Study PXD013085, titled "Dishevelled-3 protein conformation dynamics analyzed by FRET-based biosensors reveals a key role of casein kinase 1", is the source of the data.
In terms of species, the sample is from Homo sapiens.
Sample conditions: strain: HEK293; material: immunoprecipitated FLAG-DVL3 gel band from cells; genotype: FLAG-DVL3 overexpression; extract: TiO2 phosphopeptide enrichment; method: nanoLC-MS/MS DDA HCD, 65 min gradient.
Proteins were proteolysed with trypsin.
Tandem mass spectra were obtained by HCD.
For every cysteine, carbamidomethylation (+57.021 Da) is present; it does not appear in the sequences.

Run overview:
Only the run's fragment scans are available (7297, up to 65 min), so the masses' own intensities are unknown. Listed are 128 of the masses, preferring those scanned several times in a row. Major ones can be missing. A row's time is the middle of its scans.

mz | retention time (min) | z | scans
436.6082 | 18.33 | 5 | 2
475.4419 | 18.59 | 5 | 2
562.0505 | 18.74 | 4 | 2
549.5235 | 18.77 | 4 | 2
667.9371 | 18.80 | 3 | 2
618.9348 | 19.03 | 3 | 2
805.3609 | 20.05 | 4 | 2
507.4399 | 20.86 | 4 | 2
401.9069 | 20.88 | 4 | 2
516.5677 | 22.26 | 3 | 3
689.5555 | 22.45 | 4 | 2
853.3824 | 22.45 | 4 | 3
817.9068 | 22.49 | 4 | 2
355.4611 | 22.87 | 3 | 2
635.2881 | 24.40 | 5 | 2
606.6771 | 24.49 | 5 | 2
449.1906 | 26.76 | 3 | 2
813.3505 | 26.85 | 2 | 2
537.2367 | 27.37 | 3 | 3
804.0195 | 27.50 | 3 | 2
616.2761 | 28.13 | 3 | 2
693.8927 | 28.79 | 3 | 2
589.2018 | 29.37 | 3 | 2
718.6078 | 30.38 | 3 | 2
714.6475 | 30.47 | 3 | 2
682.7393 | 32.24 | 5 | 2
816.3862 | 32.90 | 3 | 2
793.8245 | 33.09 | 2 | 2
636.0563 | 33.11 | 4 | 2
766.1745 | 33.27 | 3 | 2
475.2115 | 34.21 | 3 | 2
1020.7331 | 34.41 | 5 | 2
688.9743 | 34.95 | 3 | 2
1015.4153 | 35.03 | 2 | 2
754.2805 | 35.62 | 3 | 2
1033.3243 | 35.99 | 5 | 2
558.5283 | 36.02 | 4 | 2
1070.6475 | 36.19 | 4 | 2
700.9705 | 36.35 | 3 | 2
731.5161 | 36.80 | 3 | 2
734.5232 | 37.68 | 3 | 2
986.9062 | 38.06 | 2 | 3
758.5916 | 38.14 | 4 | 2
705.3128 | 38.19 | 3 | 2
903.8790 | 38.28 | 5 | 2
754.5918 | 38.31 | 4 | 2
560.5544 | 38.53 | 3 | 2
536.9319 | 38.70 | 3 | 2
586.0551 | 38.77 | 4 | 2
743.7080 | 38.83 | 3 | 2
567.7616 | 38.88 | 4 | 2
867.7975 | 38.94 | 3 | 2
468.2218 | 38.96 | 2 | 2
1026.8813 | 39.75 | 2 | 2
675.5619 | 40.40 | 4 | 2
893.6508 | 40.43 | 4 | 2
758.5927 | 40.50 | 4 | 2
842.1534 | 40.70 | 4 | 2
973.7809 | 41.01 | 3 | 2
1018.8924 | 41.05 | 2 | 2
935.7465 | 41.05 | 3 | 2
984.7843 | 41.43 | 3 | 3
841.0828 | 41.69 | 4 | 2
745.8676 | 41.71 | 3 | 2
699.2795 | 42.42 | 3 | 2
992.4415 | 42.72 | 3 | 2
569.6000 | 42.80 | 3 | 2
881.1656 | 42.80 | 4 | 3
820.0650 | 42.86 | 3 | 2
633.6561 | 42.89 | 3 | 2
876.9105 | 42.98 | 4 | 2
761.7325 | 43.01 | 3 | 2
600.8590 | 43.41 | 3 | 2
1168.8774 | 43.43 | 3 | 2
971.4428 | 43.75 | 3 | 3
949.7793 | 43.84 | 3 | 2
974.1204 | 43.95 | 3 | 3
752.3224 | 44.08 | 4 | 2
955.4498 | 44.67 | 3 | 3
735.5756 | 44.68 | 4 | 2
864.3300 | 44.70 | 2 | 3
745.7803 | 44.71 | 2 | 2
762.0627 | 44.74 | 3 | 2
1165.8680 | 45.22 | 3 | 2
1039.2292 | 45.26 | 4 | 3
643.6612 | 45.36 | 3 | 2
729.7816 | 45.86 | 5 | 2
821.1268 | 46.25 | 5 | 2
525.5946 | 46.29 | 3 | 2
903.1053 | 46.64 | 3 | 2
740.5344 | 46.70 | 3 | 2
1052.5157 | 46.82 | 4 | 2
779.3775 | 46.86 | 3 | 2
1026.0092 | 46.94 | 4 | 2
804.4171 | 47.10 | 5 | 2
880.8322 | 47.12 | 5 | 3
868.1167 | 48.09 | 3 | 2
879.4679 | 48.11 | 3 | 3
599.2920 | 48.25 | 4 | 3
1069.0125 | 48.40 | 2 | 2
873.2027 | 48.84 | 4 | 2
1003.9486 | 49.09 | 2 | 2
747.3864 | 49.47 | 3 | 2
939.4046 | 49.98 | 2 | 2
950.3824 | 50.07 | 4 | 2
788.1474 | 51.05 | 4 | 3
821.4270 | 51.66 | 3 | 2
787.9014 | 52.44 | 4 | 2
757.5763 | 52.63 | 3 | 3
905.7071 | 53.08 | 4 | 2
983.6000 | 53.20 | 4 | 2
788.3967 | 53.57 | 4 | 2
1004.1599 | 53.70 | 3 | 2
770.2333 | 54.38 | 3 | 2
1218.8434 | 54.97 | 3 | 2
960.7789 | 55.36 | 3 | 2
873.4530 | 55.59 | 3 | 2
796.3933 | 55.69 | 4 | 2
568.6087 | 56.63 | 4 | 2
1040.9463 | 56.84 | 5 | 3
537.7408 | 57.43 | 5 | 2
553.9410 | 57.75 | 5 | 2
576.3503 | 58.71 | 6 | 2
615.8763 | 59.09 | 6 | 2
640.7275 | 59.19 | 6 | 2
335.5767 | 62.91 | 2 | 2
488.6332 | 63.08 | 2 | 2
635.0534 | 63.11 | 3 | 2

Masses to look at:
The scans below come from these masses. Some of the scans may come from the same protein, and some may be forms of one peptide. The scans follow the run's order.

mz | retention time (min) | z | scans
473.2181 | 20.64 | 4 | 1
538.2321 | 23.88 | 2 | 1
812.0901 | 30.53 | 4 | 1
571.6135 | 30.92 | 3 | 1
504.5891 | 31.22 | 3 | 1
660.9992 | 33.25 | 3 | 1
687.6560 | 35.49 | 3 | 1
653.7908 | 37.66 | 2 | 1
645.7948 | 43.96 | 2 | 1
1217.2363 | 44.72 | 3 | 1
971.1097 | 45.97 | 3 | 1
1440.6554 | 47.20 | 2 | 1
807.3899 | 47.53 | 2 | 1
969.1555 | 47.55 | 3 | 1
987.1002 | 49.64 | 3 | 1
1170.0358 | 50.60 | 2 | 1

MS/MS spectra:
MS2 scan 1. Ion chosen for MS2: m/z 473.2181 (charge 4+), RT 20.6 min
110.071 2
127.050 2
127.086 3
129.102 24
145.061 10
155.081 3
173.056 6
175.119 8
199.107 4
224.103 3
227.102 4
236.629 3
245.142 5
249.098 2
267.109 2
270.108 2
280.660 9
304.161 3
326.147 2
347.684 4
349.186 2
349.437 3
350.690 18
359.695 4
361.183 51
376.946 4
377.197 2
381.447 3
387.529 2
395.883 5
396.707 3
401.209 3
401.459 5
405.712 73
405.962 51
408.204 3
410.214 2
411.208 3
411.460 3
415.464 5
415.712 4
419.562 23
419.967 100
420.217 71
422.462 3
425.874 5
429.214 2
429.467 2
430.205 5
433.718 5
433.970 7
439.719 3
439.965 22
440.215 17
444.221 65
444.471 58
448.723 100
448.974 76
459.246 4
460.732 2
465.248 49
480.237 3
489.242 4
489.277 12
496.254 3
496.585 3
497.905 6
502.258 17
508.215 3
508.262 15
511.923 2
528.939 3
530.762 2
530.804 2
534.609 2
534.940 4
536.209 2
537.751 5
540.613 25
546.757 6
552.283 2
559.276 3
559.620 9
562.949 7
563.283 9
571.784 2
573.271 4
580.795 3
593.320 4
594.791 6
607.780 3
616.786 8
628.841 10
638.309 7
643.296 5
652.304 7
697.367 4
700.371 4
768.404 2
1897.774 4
Peak identities:
- 175.119: y1
- 304.161: y2
- 361.183: y3
- 489.277: y4
- 245.142: y4^2
- 280.660: y5^2
- 359.695: y7^2
- 497.905: y13^3
- 573.271: y15^3
- 430.205: y15^4
- 173.056: b2
- 270.108: b3
- 536.209: b5
- 236.629: y4-NH3^2
- 700.371: y7-H2O
- 350.690: y7-H2O^2
- 408.204: y8-H2O^2
- 593.320: y11-H3PO4^2
- 628.841: y12-H3PO4^2
- 697.367: y13-H3PO4^2
- 480.237: b9-H3PO4^2
- 537.751: b10-H3PO4^2
- 616.786: b12-H3PO4^2
- 652.304: b13-H3PO4^2
- 145.061: a2
- 508.215: a5
- 448.723: parent-H3PO4^4
- 110.071: imm H
- 448.974: parent-H3PO4^4+i
Suggested sequence: DGPEHAT[+79.9663]RLN[+0.9840]GTAKGER - good
From: Segment polarity protein dishevelled homolog DVL-3 (DVL3, Q92997)

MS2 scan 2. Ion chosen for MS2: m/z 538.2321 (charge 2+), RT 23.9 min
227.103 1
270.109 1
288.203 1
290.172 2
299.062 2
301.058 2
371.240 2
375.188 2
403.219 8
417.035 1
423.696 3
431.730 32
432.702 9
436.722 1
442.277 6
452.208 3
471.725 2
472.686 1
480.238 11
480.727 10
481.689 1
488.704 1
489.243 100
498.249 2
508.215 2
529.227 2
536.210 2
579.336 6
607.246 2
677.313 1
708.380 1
Peak identities:
- 288.203: y2
- 677.313: y5
- 452.208: y7^2
- 270.109: b3
- 536.210: b5
- 607.246: b6
- 472.686: b8^2
- 371.240: y3-H3PO4
- 442.277: y4-H3PO4
- 579.336: y5-H3PO4
- 290.172: y5-H3PO4^2
- 708.380: y6-H3PO4
- 403.219: y7-H3PO4^2
- 431.730: y8-H3PO4^2
- 423.696: b8-H3PO4^2
- 508.215: a5
- 489.243: parent-H3PO4^2
- 529.227: parent-H2O^2
- 227.103: int PE
Suggested sequence: DGPEHAT[+79.9663]RL - firm
From: Segment polarity protein dishevelled homolog DVL-3 (DVL3, Q92997)

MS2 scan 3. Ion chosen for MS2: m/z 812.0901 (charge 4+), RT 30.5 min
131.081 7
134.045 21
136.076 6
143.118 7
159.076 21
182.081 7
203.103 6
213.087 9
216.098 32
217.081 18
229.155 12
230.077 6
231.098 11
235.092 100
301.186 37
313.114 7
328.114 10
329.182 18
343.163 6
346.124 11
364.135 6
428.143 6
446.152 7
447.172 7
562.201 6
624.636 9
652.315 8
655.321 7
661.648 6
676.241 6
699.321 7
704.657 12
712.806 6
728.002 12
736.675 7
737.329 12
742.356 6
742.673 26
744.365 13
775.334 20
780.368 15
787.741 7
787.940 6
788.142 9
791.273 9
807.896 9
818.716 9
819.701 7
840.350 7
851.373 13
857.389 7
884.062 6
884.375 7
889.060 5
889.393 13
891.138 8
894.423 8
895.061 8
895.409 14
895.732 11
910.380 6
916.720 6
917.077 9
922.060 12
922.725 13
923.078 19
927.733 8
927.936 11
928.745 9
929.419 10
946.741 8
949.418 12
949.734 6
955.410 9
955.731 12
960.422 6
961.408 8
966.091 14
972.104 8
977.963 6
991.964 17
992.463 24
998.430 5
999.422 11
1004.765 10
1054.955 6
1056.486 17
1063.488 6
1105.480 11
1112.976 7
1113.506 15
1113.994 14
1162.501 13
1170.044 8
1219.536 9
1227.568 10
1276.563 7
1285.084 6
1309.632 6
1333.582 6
Peak identities:
- 134.045: y1
- 235.092: y2
- 364.135: y3
- 159.076: b2
- 216.098: b3
- 329.182: b4
- 744.365: b8
- 1309.632: b13
- 655.321: b13^2
- 807.896: b16^2
- 1105.480: b22^2
- 737.329: b22^3
- 1162.501: b23^2
- 775.334: b23^3
- 1276.563: b25^2
- 851.373: b25^3
- 1333.582: b26^2
- 889.393: b26^3
- 927.733: b27^3
- 961.408: b28^3
- 217.081: y2-H2O
- 346.124: y3-H2O
- 447.172: y4-H2O
- 562.201: y5-H2O
- 676.241: y6-H2O
- 791.273: y7-H2O
- 927.936: b20-H3PO4^2
- 991.964: b21-H3PO4^2
- 1056.486: b22-H3PO4^2
- 1113.506: b23-H3PO4^2
- 1170.044: b24-H3PO4^2
- 1227.568: b25-H3PO4^2
- 131.081: a2
- 301.186: a4
- 203.103: int TE-CO
- 213.087: int TE-H2O
- 230.077: int DN
- 231.098: int TE
- 343.163: int NLD
- 446.152: int DNDT
- 992.463: b21-H3PO4^2+i
Suggested sequence: TGGIGDSRPPSFHPHAGGGS[+79.9663]QENLDNDTETD - firm
From: Segment polarity protein dishevelled homolog DVL-3 (DVL3, Q92997)

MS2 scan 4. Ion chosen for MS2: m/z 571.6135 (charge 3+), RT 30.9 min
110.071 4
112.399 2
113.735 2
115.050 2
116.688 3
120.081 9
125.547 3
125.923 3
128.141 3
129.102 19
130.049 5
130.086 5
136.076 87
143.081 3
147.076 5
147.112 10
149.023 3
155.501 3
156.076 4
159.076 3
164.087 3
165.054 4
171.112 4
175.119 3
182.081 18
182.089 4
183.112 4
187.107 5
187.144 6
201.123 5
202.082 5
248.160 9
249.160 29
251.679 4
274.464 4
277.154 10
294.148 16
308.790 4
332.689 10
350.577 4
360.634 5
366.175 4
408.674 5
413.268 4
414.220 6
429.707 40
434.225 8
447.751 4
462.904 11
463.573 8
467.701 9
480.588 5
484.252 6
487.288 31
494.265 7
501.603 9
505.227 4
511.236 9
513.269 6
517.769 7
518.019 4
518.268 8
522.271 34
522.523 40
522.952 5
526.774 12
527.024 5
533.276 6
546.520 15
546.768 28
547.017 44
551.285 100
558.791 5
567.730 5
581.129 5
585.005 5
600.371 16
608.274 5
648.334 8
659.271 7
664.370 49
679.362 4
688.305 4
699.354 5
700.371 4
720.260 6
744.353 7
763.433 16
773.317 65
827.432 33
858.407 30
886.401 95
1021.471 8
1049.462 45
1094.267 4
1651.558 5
Peak identities:
- 147.112: y1
- 294.148: y2
- 494.265: y4
- 551.285: y5
- 664.370: y6
- 332.689: y6^2
- 827.432: y7
- 414.220: y7^2
- 202.082: b2
- 659.271: b6
- 773.317: b8
- 886.401: b9
- 1049.462: b10
- 129.102: y1-H2O
- 130.086: y1-NH3
- 487.288: y5-CH4SO
- 533.276: y5-H2O
- 600.371: y6-CH4SO
- 763.433: y7-CH4SO
- 858.407: a9
- 1021.471: a10
- 115.050: int GG
- 171.112: int GI
- 183.112: int SI-H2O
- 201.123: int SI
- 249.160: int IY-CO
- 277.154: int IY
- 136.076: imm Y
Suggested sequence: SNERGDGGIYIGSIM[+15.9949]K - firm
From: Segment polarity protein dishevelled homolog DVL-3 (DVL3, Q92997) (or a close relative)

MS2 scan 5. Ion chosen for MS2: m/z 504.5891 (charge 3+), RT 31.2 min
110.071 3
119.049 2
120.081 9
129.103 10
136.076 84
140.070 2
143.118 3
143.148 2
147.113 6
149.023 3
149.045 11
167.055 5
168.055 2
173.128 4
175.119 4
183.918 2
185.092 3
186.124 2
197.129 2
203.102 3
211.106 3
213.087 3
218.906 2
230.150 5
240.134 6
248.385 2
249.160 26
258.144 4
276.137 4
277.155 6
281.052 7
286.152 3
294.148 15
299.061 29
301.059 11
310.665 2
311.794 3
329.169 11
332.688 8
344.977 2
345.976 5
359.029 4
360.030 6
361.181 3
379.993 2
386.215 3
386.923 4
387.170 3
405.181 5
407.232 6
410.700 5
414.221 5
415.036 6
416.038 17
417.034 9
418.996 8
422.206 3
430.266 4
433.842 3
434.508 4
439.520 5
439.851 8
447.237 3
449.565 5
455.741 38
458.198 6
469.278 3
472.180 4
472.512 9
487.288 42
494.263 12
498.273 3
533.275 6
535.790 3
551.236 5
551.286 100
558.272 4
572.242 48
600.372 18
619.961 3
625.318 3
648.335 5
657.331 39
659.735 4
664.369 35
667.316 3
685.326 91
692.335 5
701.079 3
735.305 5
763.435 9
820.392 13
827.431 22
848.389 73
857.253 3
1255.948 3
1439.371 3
Relative to scan 4, this peptide measures about 201.07 Da lighter. Recurring here: that scan's y1, y2, y4, y5, y6, y6^2, y7 and y7^2. Shifted by that mass: scan 4's b6 to 458.198 (b4 here), b8 to 572.242 (b6 here), b9 to 685.326 (b7 here), b10 to 848.389 (b8 here).
Peak identities:
- 147.113: y1
- 294.148: y2
- 407.232: y3
- 494.263: y4
- 551.286: y5
- 664.369: y6
- 332.688: y6^2
- 827.431: y7
- 414.221: y7^2
- 286.152: b2
- 458.198: b4
- 572.242: b6
- 685.326: b7
- 848.389: b8
- 129.103: y1-H2O
- 230.150: y2-CH4SO
- 276.137: y2-H2O
- 430.266: y4-CH4SO
- 487.288: y5-CH4SO
- 533.275: y5-H2O
- 600.372: y6-CH4SO
- 763.435: y7-CH4SO
- 667.316: b7-H2O
- 657.331: a7
- 820.392: a8
- 240.134: int IGS-H2O
- 249.160: int IY-CO
- 258.144: int IGS
- 277.155: int IY
- 405.181: int GSIM[+15.9949]
- 136.076: imm Y
Suggested sequence: ERGDGGIYIGSIM[+15.9949]K - firm
From: Segment polarity protein dishevelled homolog DVL-3 (DVL3, Q92997) (or a close relative)

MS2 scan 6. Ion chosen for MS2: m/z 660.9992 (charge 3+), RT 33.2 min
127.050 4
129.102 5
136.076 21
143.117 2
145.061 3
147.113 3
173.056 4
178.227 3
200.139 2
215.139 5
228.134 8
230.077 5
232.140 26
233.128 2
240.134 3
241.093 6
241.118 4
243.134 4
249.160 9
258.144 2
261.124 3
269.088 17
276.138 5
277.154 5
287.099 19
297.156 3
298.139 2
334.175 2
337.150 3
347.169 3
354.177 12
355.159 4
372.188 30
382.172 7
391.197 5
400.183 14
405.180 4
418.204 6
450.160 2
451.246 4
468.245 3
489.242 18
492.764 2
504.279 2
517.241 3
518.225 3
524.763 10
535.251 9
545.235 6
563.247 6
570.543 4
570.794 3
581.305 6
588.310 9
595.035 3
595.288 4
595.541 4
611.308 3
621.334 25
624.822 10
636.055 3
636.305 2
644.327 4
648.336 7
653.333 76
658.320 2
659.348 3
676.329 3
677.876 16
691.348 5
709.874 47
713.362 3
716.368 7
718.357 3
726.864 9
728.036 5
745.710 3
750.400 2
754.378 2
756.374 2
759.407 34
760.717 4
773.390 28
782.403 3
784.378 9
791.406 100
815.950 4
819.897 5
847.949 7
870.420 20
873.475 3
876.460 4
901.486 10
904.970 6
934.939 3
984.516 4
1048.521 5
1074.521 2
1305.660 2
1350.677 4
Peak identities:
- 232.140: y2
- 347.169: y3
- 418.204: y4
- 489.242: y5
- 588.310: y6
- 659.348: y7
- 716.368: y8
- 773.390: y9
- 901.486: y10
- 451.246: y10^2
- 1048.521: y11
- 524.763: y11^2
- 581.305: y12^2
- 624.822: y13^2
- 1305.660: y14
- 653.333: y14^2
- 709.874: y15^2
- 791.406: y16^2
- 847.949: y17^2
- 876.460: y18^2
- 904.970: y19^2
- 173.056: b2
- 230.077: b3
- 287.099: b4
- 400.183: b5
- 563.247: b6
- 676.329: b7
- 782.403: b17^2
- 984.516: y11-CH4SO
- 492.764: y11-CH4SO^2
- 621.334: y14-CH4SO^2
- 644.327: y14-H2O^2
- 677.876: y15-CH4SO^2
- 759.407: y16-CH4SO^2
- 815.950: y17-CH4SO^2
- 269.088: b4-H2O
- 382.172: b5-H2O
- 545.235: b6-H2O
- 658.320: b7-H2O
- 145.061: a2
- 372.188: a5
- 535.251: a6
- 648.336: a7
- 228.134: int GGI
- 240.134: int IGS-H2O
- 249.160: int IY-CO
- 258.144: int IGS
- 261.124: int IM[+15.9949]
- 276.138: int M[+15.9949]K
- 277.154: int IY
- 334.175: int GIY
- 391.197: int GGIY
- 405.180: int GSIM[+15.9949]
- 136.076: imm Y
Suggested sequence: GDGGIYIGSIM[+15.9949]KGGAVAADGR - firm
From: Segment polarity protein dishevelled homolog DVL-3 (DVL3, Q92997) (or a close relative)

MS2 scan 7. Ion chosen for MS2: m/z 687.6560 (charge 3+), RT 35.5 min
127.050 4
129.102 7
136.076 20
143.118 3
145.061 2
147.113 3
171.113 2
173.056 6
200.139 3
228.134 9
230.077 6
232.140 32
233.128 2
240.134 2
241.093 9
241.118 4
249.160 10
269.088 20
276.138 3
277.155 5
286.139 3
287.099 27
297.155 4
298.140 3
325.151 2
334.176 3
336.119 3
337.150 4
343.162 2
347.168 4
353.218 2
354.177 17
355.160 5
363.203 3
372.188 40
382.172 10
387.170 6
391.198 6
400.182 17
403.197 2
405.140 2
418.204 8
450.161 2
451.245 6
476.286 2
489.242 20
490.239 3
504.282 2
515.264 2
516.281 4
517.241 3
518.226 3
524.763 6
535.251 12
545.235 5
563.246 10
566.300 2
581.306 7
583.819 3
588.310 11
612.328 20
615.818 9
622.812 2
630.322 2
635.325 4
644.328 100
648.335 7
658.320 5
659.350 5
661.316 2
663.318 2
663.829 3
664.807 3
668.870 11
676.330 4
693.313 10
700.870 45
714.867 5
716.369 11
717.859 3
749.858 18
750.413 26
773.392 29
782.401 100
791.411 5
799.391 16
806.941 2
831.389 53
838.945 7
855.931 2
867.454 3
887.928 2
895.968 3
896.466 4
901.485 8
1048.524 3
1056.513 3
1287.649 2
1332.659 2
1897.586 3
Relative to scan 6, the neutral mass is about 79.97 Da heavier. Recurring here: that scan's y7, y8, y9, y10, y10^2, y11, y11^2 and y12^2. Moved by the same mass, divided by the ion's charge: that scan's y13^2 to 664.807, y14^2 to 693.313, y15^2 to 749.858, y16^2 to 831.389, y17^2 to 887.928.
Peak identities:
- 232.140: y2
- 347.168: y3
- 418.204: y4
- 489.242: y5
- 588.310: y6
- 659.350: y7
- 716.369: y8
- 773.392: y9
- 901.485: y10
- 451.245: y10^2
- 1048.524: y11
- 524.763: y11^2
- 581.306: y12^2
- 664.807: y13^2
- 693.313: y14^2
- 749.858: y15^2
- 831.389: y16^2
- 887.928: y17^2
- 173.056: b2
- 230.077: b3
- 287.099: b4
- 400.182: b5
- 563.246: b6
- 676.330: b7
- 615.818: y13-H3PO4^2
- 1287.649: y14-H3PO4
- 644.328: y14-H3PO4^2
- 661.316: y14-CH4SO^2
- 700.870: y15-H3PO4^2
- 717.859: y15-CH4SO^2
- 782.401: y16-H3PO4^2
- 799.391: y16-CH4SO^2
- 838.945: y17-H3PO4^2
- 855.931: y17-CH4SO^2
- 867.454: y18-H3PO4^2
- 895.968: y19-H3PO4^2
- 269.088: b4-H2O
- 382.172: b5-H2O
- 545.235: b6-H2O
- 658.320: b7-H2O
- 145.061: a2
- 372.188: a5
- 535.251: a6
- 648.335: a7
- 143.118: int GI-CO
- 171.113: int GI
- 228.134: int GGI
- 249.160: int IY-CO
- 276.138: int M[+15.9949]K
- 277.155: int IY
- 334.176: int GIY
- 343.162: int DGGI
- 391.198: int GGIY
- 136.076: imm Y
- 896.466: y19-H3PO4^2+i
Suggested sequence: GDGGIYIGS[+79.9663]IM[+15.9949]KGGAVAADGR - firm
From: Segment polarity protein dishevelled homolog DVL-3 (DVL3, Q92997) (or a close relative)

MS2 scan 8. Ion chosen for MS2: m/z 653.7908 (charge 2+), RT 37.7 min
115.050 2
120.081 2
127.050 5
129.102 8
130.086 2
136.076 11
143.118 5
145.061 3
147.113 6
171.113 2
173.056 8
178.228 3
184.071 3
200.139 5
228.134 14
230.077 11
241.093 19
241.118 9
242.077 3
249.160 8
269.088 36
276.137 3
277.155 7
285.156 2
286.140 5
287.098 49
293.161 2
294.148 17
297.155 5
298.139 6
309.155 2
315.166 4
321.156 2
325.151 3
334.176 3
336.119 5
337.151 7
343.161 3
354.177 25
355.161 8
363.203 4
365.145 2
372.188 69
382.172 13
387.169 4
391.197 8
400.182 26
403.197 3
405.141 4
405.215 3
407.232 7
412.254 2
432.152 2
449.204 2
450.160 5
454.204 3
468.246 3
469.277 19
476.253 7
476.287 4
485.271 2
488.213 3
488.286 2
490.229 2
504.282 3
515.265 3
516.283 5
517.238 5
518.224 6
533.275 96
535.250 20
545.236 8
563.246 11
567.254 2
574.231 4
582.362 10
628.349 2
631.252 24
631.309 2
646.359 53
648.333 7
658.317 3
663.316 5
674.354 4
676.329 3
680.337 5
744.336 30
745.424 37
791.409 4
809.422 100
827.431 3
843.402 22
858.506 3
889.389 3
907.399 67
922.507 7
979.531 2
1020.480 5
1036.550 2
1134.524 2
Against scan 7, the neutral mass is about 754.38 Da lighter. Shared peaks include scan 7's b2, b3, b4, b5, b6 and b7. Shifted by that mass, divided by the ion's charge: that scan's y11 to 294.148 (y2 here), y16^2 to 454.204 (y7^2 here).
Peak identities:
- 147.113: y1
- 294.148: y2
- 407.232: y3
- 574.231: y4
- 631.252: y5
- 744.336: y6
- 907.399: y7
- 454.204: y7^2
- 1020.480: y8
- 1134.524: y10
- 173.056: b2
- 230.077: b3
- 287.098: b4
- 400.182: b5
- 563.246: b6
- 676.329: b7
- 129.102: y1-H2O
- 130.086: y1-NH3
- 276.137: y2-H2O
- 476.253: y4-H3PO4
- 533.275: y5-H3PO4
- 567.254: y5-CH4SO
- 646.359: y6-H3PO4
- 680.337: y6-CH4SO
- 809.422: y7-H3PO4
- 843.402: y7-CH4SO
- 889.389: y7-H2O
- 405.215: y7-H3PO4^2
- 922.507: y8-H3PO4
- 979.531: y9-H3PO4
- 1036.550: y10-H3PO4
- 269.088: b4-H2O
- 382.172: b5-H2O
- 545.236: b6-H2O
- 658.317: b7-H2O
- 145.061: a2
- 372.188: a5
- 535.250: a6
- 648.333: a7
- 115.050: int GG
- 143.118: int GI-CO
- 171.113: int GI
- 228.134: int GGI
- 249.160: int IY-CO
- 277.155: int IY
- 334.176: int GIY
- 343.161: int DGGI
- 391.197: int GGIY
- 136.076: imm Y
Suggested sequence: GDGGIYIGS[+79.9663]IM[+15.9949]K - firm
From: Segment polarity protein dishevelled homolog DVL-3 (DVL3, Q92997) (or a close relative)

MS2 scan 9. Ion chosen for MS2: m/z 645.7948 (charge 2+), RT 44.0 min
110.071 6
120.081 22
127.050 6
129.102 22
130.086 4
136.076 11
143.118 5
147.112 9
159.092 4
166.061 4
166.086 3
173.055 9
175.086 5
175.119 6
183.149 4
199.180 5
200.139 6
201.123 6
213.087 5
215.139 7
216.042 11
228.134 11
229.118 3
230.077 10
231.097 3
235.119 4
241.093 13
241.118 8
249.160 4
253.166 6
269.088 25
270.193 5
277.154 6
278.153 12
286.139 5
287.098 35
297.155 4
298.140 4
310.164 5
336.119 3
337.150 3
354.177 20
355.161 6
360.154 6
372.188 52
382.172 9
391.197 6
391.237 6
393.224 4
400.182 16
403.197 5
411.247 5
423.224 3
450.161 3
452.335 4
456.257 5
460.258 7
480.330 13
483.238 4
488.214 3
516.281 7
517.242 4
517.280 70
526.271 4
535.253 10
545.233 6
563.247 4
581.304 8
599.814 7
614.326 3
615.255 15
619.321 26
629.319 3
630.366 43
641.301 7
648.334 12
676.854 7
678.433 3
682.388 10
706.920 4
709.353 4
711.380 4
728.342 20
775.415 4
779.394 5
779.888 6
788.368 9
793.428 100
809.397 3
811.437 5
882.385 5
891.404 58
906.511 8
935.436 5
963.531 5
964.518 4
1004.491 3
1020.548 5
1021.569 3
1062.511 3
Relative to scan 8, the neutral mass is about 15.99 Da lighter. Recurring here: scan 8's b2, b3, b4, b5, b6 and y1. Moved by the same mass: scan 8's y2 to 278.153, y3 to 391.237, y5 to 615.255, y6 to 728.342, y7 to 891.404.
Peak identities:
- 147.112: y1
- 278.153: y2
- 391.237: y3
- 615.255: y5
- 728.342: y6
- 891.404: y7
- 1004.491: y8
- 173.055: b2
- 230.077: b3
- 287.098: b4
- 400.182: b5
- 563.247: b6
- 129.102: y1-H2O
- 130.086: y1-NH3
- 460.258: y4-H3PO4
- 517.280: y5-H3PO4
- 630.366: y6-H3PO4
- 793.428: y7-H3PO4
- 906.511: y8-H3PO4
- 963.531: y9-H3PO4
- 1020.548: y10-H3PO4
- 269.088: b4-H2O
- 382.172: b5-H2O
- 545.233: b6-H2O
- 372.188: a5
- 535.253: a6
- 228.134: int GGI
- 249.160: int IY-CO
- 277.154: int IY
- 391.197: int GGIY
- 136.076: imm Y
Suggested sequence: GDGGIYIGS[+79.9663]IMK - firm
From: Segment polarity protein dishevelled homolog DVL-3 (DVL3, Q92997) (or a close relative)

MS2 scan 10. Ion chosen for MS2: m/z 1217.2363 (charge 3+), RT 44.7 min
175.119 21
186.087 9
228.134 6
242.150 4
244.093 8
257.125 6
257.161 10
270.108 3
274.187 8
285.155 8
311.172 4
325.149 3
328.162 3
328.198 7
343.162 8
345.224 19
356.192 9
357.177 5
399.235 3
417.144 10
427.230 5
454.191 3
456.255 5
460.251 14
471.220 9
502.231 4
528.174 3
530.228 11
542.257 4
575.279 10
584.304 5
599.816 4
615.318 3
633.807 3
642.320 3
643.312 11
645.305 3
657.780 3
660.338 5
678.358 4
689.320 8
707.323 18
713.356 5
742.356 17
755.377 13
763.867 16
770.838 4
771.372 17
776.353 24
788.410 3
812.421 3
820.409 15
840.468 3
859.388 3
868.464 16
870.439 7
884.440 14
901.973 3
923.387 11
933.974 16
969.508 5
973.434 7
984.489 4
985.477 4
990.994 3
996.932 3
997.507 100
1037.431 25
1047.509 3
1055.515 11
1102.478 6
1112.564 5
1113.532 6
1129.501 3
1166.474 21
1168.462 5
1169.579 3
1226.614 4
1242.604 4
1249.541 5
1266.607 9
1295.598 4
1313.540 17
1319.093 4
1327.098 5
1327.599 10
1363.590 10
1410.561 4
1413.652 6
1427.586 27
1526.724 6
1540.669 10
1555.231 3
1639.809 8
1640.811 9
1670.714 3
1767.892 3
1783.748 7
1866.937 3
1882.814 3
Peak identities:
- 175.119: y1
- 274.187: y2
- 345.224: y3
- 460.251: y4
- 575.279: y5
- 689.320: y6
- 776.353: y7
- 923.387: y8
- 1037.431: y9
- 1166.474: y10
- 1313.540: y11
- 1427.586: y12
- 1540.669: y13
- 770.838: y13^2
- 1783.748: y15
- 1882.814: y16
- 1327.098: y23^2
- 186.087: b3
- 285.155: b4
- 356.192: b5
- 427.230: b6
- 542.257: b7
- 755.377: b9
- 868.464: b10
- 997.507: b11
- 1266.607: b14
- 633.807: b14^2
- 1413.652: b15
- 707.323: b15^2
- 1526.724: b16
- 763.867: b16^2
- 1639.809: b17
- 820.409: b17^2
- 884.440: b18^2
- 1866.937: b19
- 933.974: b19^2
- 990.994: b20^2
- 1055.515: b21^2
- 1242.604: b24^2
- 257.161: y2-NH3
- 328.198: y3-NH3
- 859.388: y8-CH4SO
- 973.434: y9-CH4SO
- 1102.478: y10-CH4SO
- 1249.541: y11-CH4SO
- 1363.590: y12-CH4SO
- 1410.561: y12-NH3
- 996.932: y17-H2O^2
- 399.235: a6
- 840.468: a10
- 969.508: a11
- 228.134: int QV
- 242.150: int LQ
- 244.093: int NE
- 270.108: int PGD
- 325.149: int VNE-H2O
- 343.162: int VNE
- 357.177: int NEI
- 417.144: int PGDM[+15.9949]
- 456.255: int GRIE
- 471.220: int QVNE
- 530.228: int PGDM[+15.9949]L
- 643.312: int PGDM[+15.9949]LL
- 1327.599: y23^2+i
- 1640.811: b17+i
Suggested sequence: GGAVAADGRIEPGDM[+15.9949]LLQVNEINFENM[+15.9949]SNDDAVR - firm
From: Segment polarity protein dishevelled homolog DVL-3 (DVL3, Q92997)

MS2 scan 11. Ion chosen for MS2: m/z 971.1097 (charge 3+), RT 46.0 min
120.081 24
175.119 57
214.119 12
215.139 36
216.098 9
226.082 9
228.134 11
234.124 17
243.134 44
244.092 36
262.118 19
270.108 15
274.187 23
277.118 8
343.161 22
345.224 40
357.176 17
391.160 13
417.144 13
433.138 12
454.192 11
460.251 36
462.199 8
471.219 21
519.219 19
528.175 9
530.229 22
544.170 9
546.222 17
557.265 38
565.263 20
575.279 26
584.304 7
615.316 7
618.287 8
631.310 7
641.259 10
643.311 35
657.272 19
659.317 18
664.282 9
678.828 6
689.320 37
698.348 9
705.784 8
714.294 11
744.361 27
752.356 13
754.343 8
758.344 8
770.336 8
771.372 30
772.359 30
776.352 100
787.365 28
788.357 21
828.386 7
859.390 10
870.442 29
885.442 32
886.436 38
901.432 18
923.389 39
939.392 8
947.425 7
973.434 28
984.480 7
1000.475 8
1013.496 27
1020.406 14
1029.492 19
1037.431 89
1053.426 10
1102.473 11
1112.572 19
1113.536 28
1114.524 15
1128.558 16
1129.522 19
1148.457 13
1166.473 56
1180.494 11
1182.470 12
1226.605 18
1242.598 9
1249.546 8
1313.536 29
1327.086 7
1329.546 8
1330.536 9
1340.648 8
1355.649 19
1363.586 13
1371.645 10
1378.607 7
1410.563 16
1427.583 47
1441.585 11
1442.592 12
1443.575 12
Against scan 10, this peptide measures about 738.38 Da lighter. Recurring here: that scan's y5, y6, y7, y8, y9, y10, y11 and y12. Moved by the same mass: scan 10's b17 to 901.432 (b8 here), b19 to 1128.558 (b10 here).
Peak identities:
- 175.119: y1
- 274.187: y2
- 345.224: y3
- 460.251: y4
- 575.279: y5
- 689.320: y6
- 776.352: y7
- 923.389: y8
- 462.199: y8^2
- 1037.431: y9
- 519.219: y9^2
- 1166.473: y10
- 1313.536: y11
- 657.272: y11^2
- 1427.583: y12
- 714.294: y12^2
- 243.134: b2
- 901.432: b8
- 1029.492: b9
- 1128.558: b10
- 1242.598: b11
- 1371.645: b12
- 557.265: y5-H2O
- 758.344: y7-H2O
- 859.390: y8-CH4SO
- 973.434: y9-CH4SO
- 1020.406: y9-NH3
- 1102.473: y10-CH4SO
- 1148.457: y10-H2O
- 1363.586: y12-CH4SO
- 1410.563: y12-NH3
- 705.784: y12-NH3^2
- 1249.546: y21-NH3^2
- 770.336: b7-H2O
- 215.139: a2
- 214.119: int VN
- 216.098: int NE-CO
- 226.082: int NE-H2O
- 228.134: int QV
- 234.124: int NF-CO
- 244.092: int NE
- 262.118: int NF
- 270.108: int PGD
- 277.118: int FE
- 343.161: int VNE
- 357.176: int NEI
- 391.160: int NFE
- 433.138: int PGDM[+31.9898]
- 471.219: int QVNE
- 546.222: int PGDM[+31.9898]L
- 120.081: imm F
Suggested sequence: IEPGDM[+31.9898]LLQVNEINFENM[+15.9949]SNDDAVR - good
From: Segment polarity protein dishevelled homolog DVL-3 (DVL3, Q92997)

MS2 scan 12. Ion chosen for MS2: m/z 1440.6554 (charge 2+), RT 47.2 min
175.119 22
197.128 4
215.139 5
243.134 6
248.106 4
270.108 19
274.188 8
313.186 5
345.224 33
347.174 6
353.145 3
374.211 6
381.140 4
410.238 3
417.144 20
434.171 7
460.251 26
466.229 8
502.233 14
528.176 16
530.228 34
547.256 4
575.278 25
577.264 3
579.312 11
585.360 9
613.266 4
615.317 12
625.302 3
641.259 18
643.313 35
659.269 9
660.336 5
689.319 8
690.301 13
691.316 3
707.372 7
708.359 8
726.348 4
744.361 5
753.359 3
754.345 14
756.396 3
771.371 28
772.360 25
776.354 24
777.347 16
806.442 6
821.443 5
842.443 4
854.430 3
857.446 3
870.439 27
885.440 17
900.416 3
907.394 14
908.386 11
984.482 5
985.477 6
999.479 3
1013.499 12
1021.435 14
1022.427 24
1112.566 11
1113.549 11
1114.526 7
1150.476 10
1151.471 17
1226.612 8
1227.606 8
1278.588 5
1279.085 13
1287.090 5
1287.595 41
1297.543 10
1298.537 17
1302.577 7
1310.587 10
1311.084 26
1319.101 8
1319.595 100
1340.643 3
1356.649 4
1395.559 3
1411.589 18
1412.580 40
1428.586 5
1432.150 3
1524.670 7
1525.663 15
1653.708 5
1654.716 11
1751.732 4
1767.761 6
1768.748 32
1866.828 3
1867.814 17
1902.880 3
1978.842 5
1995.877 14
Against scan 11, this peptide measures about 31.01 Da lighter. The peaks in common include that scan's b2, y1, y2, y3, y4, y5, y6 and y7.
Peak identities:
- 175.119: y1
- 274.188: y2
- 345.224: y3
- 460.251: y4
- 575.278: y5
- 689.319: y6
- 776.354: y7
- 907.394: y8
- 1022.427: y9
- 1151.471: y10
- 1298.537: y11
- 1412.580: y12
- 1525.663: y13
- 1654.716: y14
- 1768.748: y15
- 1867.814: y16
- 1995.877: y17
- 1319.595: y23^2
- 243.134: b2
- 659.269: b6
- 772.360: b7
- 885.440: b8
- 1013.499: b9
- 1112.566: b10
- 1226.612: b11
- 1395.559: y12-NH3
- 1751.732: y15-NH3
- 1978.842: y17-NH3
- 1287.595: y23-CH4SO^2
- 1310.587: y23-H2O^2
- 1311.084: y23-NH3^2
- 641.259: b6-H2O
- 708.359: b7-CH4SO
- 754.345: b7-H2O
- 821.443: b8-CH4SO
- 215.139: a2
- 744.361: a7
- 857.446: a8
- 1432.150: parent-NH3^2
- 270.108: int PGD
- 374.211: int M[+15.9949]LL
- 417.144: int PGDM[+15.9949]
- 530.228: int PGDM[+15.9949]L
- 643.313: int PGDM[+15.9949]LL
- 1227.606: b11+i
Suggested sequence: IEPGDM[+15.9949]LLQVNEINFEN[+0.9840]MSNDDAVR - fair / IEP[+15.9949]GDMLLQVNEINFEN[+0.9840]MSNDDAVR - speculative / IEPGDM[+15.9949]LLQVNEIN[+0.9840]FENMSNDDAVR - speculative / IEPGDM[+15.9949]LLQVNEINFENMSN[+0.9840]DDAVR - speculative
Positional isomers that this scan does not fully resolve.
From: Segment polarity protein dishevelled homolog DVL-3 (DVL3, Q92997)

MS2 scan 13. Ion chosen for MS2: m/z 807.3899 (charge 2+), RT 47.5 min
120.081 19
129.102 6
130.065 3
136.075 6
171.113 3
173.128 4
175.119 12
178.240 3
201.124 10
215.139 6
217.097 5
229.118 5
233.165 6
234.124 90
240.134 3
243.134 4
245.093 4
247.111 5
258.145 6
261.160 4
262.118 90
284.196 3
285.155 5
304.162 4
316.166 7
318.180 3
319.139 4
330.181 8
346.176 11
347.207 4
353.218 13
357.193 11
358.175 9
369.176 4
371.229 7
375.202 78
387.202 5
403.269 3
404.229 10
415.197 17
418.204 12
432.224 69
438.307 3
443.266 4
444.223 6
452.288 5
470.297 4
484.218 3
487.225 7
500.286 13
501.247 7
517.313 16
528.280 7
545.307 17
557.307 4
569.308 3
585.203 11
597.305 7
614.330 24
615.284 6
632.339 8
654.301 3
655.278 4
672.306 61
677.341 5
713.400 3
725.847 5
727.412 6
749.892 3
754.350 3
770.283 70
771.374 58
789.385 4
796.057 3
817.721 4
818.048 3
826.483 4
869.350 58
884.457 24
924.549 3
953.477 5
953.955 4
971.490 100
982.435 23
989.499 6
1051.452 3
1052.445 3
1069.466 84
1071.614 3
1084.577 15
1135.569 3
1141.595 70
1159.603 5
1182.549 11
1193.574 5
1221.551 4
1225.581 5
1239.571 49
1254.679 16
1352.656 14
Peak identities:
- 175.119: y1
- 304.162: y2
- 418.204: y3
- 585.203: y4
- 770.283: y6
- 869.350: y7
- 982.435: y8
- 1069.466: y9
- 1182.549: y10
- 1239.571: y11
- 1352.656: y12
- 262.118: b2
- 375.202: b3
- 432.224: b4
- 545.307: b5
- 632.339: b6
- 487.225: y4-H3PO4
- 615.284: y5-H3PO4
- 672.306: y6-H3PO4
- 771.374: y7-H3PO4
- 884.457: y8-H3PO4
- 971.490: y9-H3PO4
- 1051.452: y9-H2O
- 1052.445: y9-NH3
- 1084.577: y10-H3PO4
- 1141.595: y11-H3PO4
- 1221.551: y11-H2O
- 1254.679: y12-H3PO4
- 245.093: b2-NH3
- 357.193: b3-H2O
- 358.175: b3-NH3
- 415.197: b4-NH3
- 528.280: b5-NH3
- 614.330: b6-H2O
- 727.412: b7-H2O
- 826.483: b8-H2O
- 234.124: a2
- 347.207: a3
- 404.229: a4
- 517.313: a5
- 171.113: int LG
- 173.128: int IS-CO
- 201.124: int IS
- 233.165: int FL-CO
- 240.134: int GIS-H2O
- 258.145: int GIS
- 261.160: int FL
- 284.196: int LGI
- 285.155: int VGQ
- 318.180: int FLG
- 371.229: int LGIS
- 120.081: imm F
Suggested sequence: NFLGISIVGQS[+79.9663]NER - firm
From: Segment polarity protein dishevelled homolog DVL-3 (DVL3, Q92997) (or a close relative)

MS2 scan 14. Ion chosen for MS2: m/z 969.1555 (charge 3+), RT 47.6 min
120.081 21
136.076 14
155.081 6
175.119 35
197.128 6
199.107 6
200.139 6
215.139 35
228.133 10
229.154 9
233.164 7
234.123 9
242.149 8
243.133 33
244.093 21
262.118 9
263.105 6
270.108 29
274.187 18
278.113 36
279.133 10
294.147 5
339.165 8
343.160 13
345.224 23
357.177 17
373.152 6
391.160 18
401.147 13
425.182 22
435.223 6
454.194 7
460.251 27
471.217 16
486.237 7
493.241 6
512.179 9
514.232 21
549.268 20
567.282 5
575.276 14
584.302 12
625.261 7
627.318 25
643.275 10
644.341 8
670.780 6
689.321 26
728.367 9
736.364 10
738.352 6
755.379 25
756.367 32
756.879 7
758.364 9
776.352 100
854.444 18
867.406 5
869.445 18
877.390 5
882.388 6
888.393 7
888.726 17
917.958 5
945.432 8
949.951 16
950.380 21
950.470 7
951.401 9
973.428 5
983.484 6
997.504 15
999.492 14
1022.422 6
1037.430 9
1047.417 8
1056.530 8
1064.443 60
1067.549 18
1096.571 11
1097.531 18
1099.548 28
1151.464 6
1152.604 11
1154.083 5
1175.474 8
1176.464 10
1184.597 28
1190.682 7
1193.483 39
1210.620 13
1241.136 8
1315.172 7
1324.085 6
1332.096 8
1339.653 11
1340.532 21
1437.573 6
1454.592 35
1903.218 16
Peak identities:
- 294.147: y2
- 756.367: y14^2
- 949.951: y18^2
- 999.492: y19^2
- 1099.548: y21^2
- 1184.597: y23^2
- 1241.136: y24^2
- 278.113: b2
- 425.182: b3
- 983.484: b19^2
- 917.958: y18-CH4SO^2
- 1067.549: y21-CH4SO^2
- 1152.604: y23-CH4SO^2
- 120.081: imm F
- 136.076: imm Y
Suggested sequence: YNFLGISIVGQSN[+0.9840]ERGDGGIYIGSIM[+15.9949]K - tentative / YNFLGISIVGQ[+0.9840]SNERGDGGIYIGSIM[+15.9949]K - speculative
Positional isomers that this scan does not fully resolve.
From: Segment polarity protein dishevelled homolog DVL-3 (DVL3, Q92997) (or a close relative), if the peptide is right

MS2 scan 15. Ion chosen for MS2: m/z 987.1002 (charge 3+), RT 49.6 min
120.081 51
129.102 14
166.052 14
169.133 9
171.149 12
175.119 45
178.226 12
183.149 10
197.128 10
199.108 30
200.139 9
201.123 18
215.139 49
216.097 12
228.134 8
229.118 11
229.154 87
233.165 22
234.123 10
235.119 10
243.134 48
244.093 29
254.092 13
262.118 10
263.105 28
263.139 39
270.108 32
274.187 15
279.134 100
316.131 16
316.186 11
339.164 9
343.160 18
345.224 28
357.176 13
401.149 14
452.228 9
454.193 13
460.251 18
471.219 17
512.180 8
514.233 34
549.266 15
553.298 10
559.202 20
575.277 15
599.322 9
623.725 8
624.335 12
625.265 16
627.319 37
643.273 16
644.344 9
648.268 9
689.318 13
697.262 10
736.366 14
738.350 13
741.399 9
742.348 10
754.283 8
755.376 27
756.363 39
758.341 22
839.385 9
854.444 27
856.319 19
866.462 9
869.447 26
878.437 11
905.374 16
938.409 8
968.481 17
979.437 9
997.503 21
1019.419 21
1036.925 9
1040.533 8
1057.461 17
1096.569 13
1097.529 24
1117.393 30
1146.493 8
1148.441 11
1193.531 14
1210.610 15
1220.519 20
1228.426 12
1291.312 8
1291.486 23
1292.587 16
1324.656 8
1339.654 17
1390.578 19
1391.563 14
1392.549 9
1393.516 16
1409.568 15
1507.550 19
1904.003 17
Relative to scan 11, this peptide measures about 47.97 Da heavier. Recurring here: scan 11's b2, y1, y2, y3, y4, y5 and y6.
Peak identities:
- 175.119: y1
- 274.187: y2
- 345.224: y3
- 460.251: y4
- 575.277: y5
- 689.318: y6
- 856.319: y7
- 1117.393: y9
- 559.202: y9^2
- 623.725: y10^2
- 1393.516: y11
- 697.262: y11^2
- 1507.550: y12
- 754.283: y12^2
- 243.134: b2
- 643.273: b6
- 756.363: b7
- 869.447: b8
- 997.503: b9
- 1096.569: b10
- 1210.610: b11
- 1339.654: b12
- 279.134: y5-H2O^2
- 758.341: y7-H3PO4
- 905.374: y8-H3PO4
- 1019.419: y9-H3PO4
- 1228.426: y10-H2O
- 648.268: y11-H3PO4^2
- 1409.568: y12-H3PO4
- 1036.925: y17-H2O^2
- 625.265: b6-H2O
- 738.350: b7-H2O
- 215.139: a2
- 200.139: int QV-CO
- 216.097: int NE-CO
- 228.134: int QV
- 234.123: int NF-CO
- 244.093: int NE
- 262.118: int NF
- 270.108: int PGD
- 339.164: int NEI-H2O
- 343.160: int VNE
- 357.176: int NEI
- 401.149: int PGDM
- 471.219: int QVNE
- 514.233: int PGDML
- 627.319: int PGDMLL
- 120.081: imm F
Suggested sequence: IEPGDMLLQVNEINFENM[+15.9949]S[+79.9663]NDDAVR - firm
From: Segment polarity protein dishevelled homolog DVL-3 (DVL3, Q92997)

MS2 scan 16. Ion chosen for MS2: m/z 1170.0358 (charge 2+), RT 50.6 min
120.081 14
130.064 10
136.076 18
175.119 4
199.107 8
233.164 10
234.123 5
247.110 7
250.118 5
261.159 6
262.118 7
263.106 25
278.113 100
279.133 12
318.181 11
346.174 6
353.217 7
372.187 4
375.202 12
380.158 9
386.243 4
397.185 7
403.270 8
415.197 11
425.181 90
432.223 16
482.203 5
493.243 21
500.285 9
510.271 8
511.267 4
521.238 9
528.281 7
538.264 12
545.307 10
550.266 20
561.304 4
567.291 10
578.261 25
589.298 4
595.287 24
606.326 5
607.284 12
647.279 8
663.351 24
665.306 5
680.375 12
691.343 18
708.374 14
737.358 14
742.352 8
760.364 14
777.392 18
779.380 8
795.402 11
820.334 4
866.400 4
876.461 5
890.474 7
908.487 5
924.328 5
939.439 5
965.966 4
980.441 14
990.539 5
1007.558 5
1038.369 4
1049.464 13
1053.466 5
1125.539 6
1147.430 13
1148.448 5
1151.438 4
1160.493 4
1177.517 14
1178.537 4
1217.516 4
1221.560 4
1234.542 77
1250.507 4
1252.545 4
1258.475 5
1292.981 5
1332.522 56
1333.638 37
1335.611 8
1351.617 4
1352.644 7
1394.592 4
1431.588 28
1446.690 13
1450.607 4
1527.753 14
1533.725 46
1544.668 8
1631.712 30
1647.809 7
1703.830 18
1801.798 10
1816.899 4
Peak identities:
- 737.358: y7
- 866.400: y8
- 980.441: y9
- 1147.430: y10
- 1332.522: y12
- 1431.588: y13
- 1544.668: y14
- 1631.712: y15
- 1801.798: y17
- 278.113: b2
- 425.181: b3
- 538.264: b4
- 595.287: b5
- 708.374: b6
- 795.402: b7
- 908.487: b8
- 1007.558: b9
- 1049.464: y10-H3PO4
- 1177.517: y11-H3PO4
- 1258.475: y11-NH3
- 1234.542: y12-H3PO4
- 1446.690: y14-H3PO4
- 1533.725: y15-H3PO4
- 1703.830: y17-H3PO4
- 1816.899: y18-H3PO4
- 521.238: b4-NH3
- 578.261: b5-NH3
- 691.343: b6-NH3
- 777.392: b7-H2O
- 890.474: b8-H2O
- 990.539: b9-NH3
- 250.118: a2
- 397.185: a3
- 510.271: a4
- 567.291: a5
- 680.375: a6
- 233.164: int FL-CO
- 234.123: int NF-CO
- 261.159: int FL
- 262.118: int NF
- 318.181: int FLG
- 375.202: int NFL
- 432.223: int NFLG
- 120.081: imm F
- 136.076: imm Y
Suggested sequence: YNFLGISIVGQS[+79.9663]NERGDGGIY - firm
From: Segment polarity protein dishevelled homolog DVL-3 (DVL3, Q92997) (or a close relative)

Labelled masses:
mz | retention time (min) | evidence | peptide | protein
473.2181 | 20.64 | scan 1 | DGPEHAT[+79.9663]RLN[+0.9840]GTAKGER | DVL3
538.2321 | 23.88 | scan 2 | DGPEHAT[+79.9663]RL | DVL3
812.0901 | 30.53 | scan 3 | TGGIGDSRPPSFHPHAGGGS[+79.9663]QENLDNDTETD | DVL3
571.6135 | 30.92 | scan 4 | SNERGDGGIYIGSIM[+15.9949]K | DVL3 (or a close relative)
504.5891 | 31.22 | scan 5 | ERGDGGIYIGSIM[+15.9949]K | DVL3 (or a close relative)
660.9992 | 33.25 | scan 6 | GDGGIYIGSIM[+15.9949]KGGAVAADGR | DVL3 (or a close relative)
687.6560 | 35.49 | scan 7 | GDGGIYIGS[+79.9663]IM[+15.9949]KGGAVAADGR | DVL3 (or a close relative)
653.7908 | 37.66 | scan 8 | GDGGIYIGS[+79.9663]IM[+15.9949]K | DVL3 (or a close relative)
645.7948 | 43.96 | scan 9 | GDGGIYIGS[+79.9663]IMK | DVL3 (or a close relative)
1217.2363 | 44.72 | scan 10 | GGAVAADGRIEPGDM[+15.9949]LLQVNEINFENM[+15.9949]SNDDAVR | DVL3
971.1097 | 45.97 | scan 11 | IEPGDM[+31.9898]LLQVNEINFENM[+15.9949]SNDDAVR | DVL3
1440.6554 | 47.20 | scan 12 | IEPGDM[+15.9949]LLQVNEINFEN[+0.9840]MSNDDAVR (site uncertain) | DVL3
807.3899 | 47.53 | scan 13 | NFLGISIVGQS[+79.9663]NER | DVL3 (or a close relative)
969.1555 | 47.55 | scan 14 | YNFLGISIVGQSN[+0.9840]ERGDGGIYIGSIM[+15.9949]K (uncertain) | DVL3 (or a close relative), if the peptide is right
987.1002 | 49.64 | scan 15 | IEPGDMLLQVNEINFENM[+15.9949]S[+79.9663]NDDAVR | DVL3
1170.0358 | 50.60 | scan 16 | YNFLGISIVGQS[+79.9663]NERGDGGIY | DVL3 (or a close relative)

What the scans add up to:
- Scans 1, 2, 3, 4, 5, 6, 7, 8, 9, 10, 11, 12, 13, 15 and 16: 11 peptides of Segment polarity protein dishevelled homolog DVL-3 (DVL3, Q92997). These scans cover residues 106-136, 150-166 and 257-317 of its 716 residues. 6 of the peptides could also come from a close relative. Scan 14 may belong here too.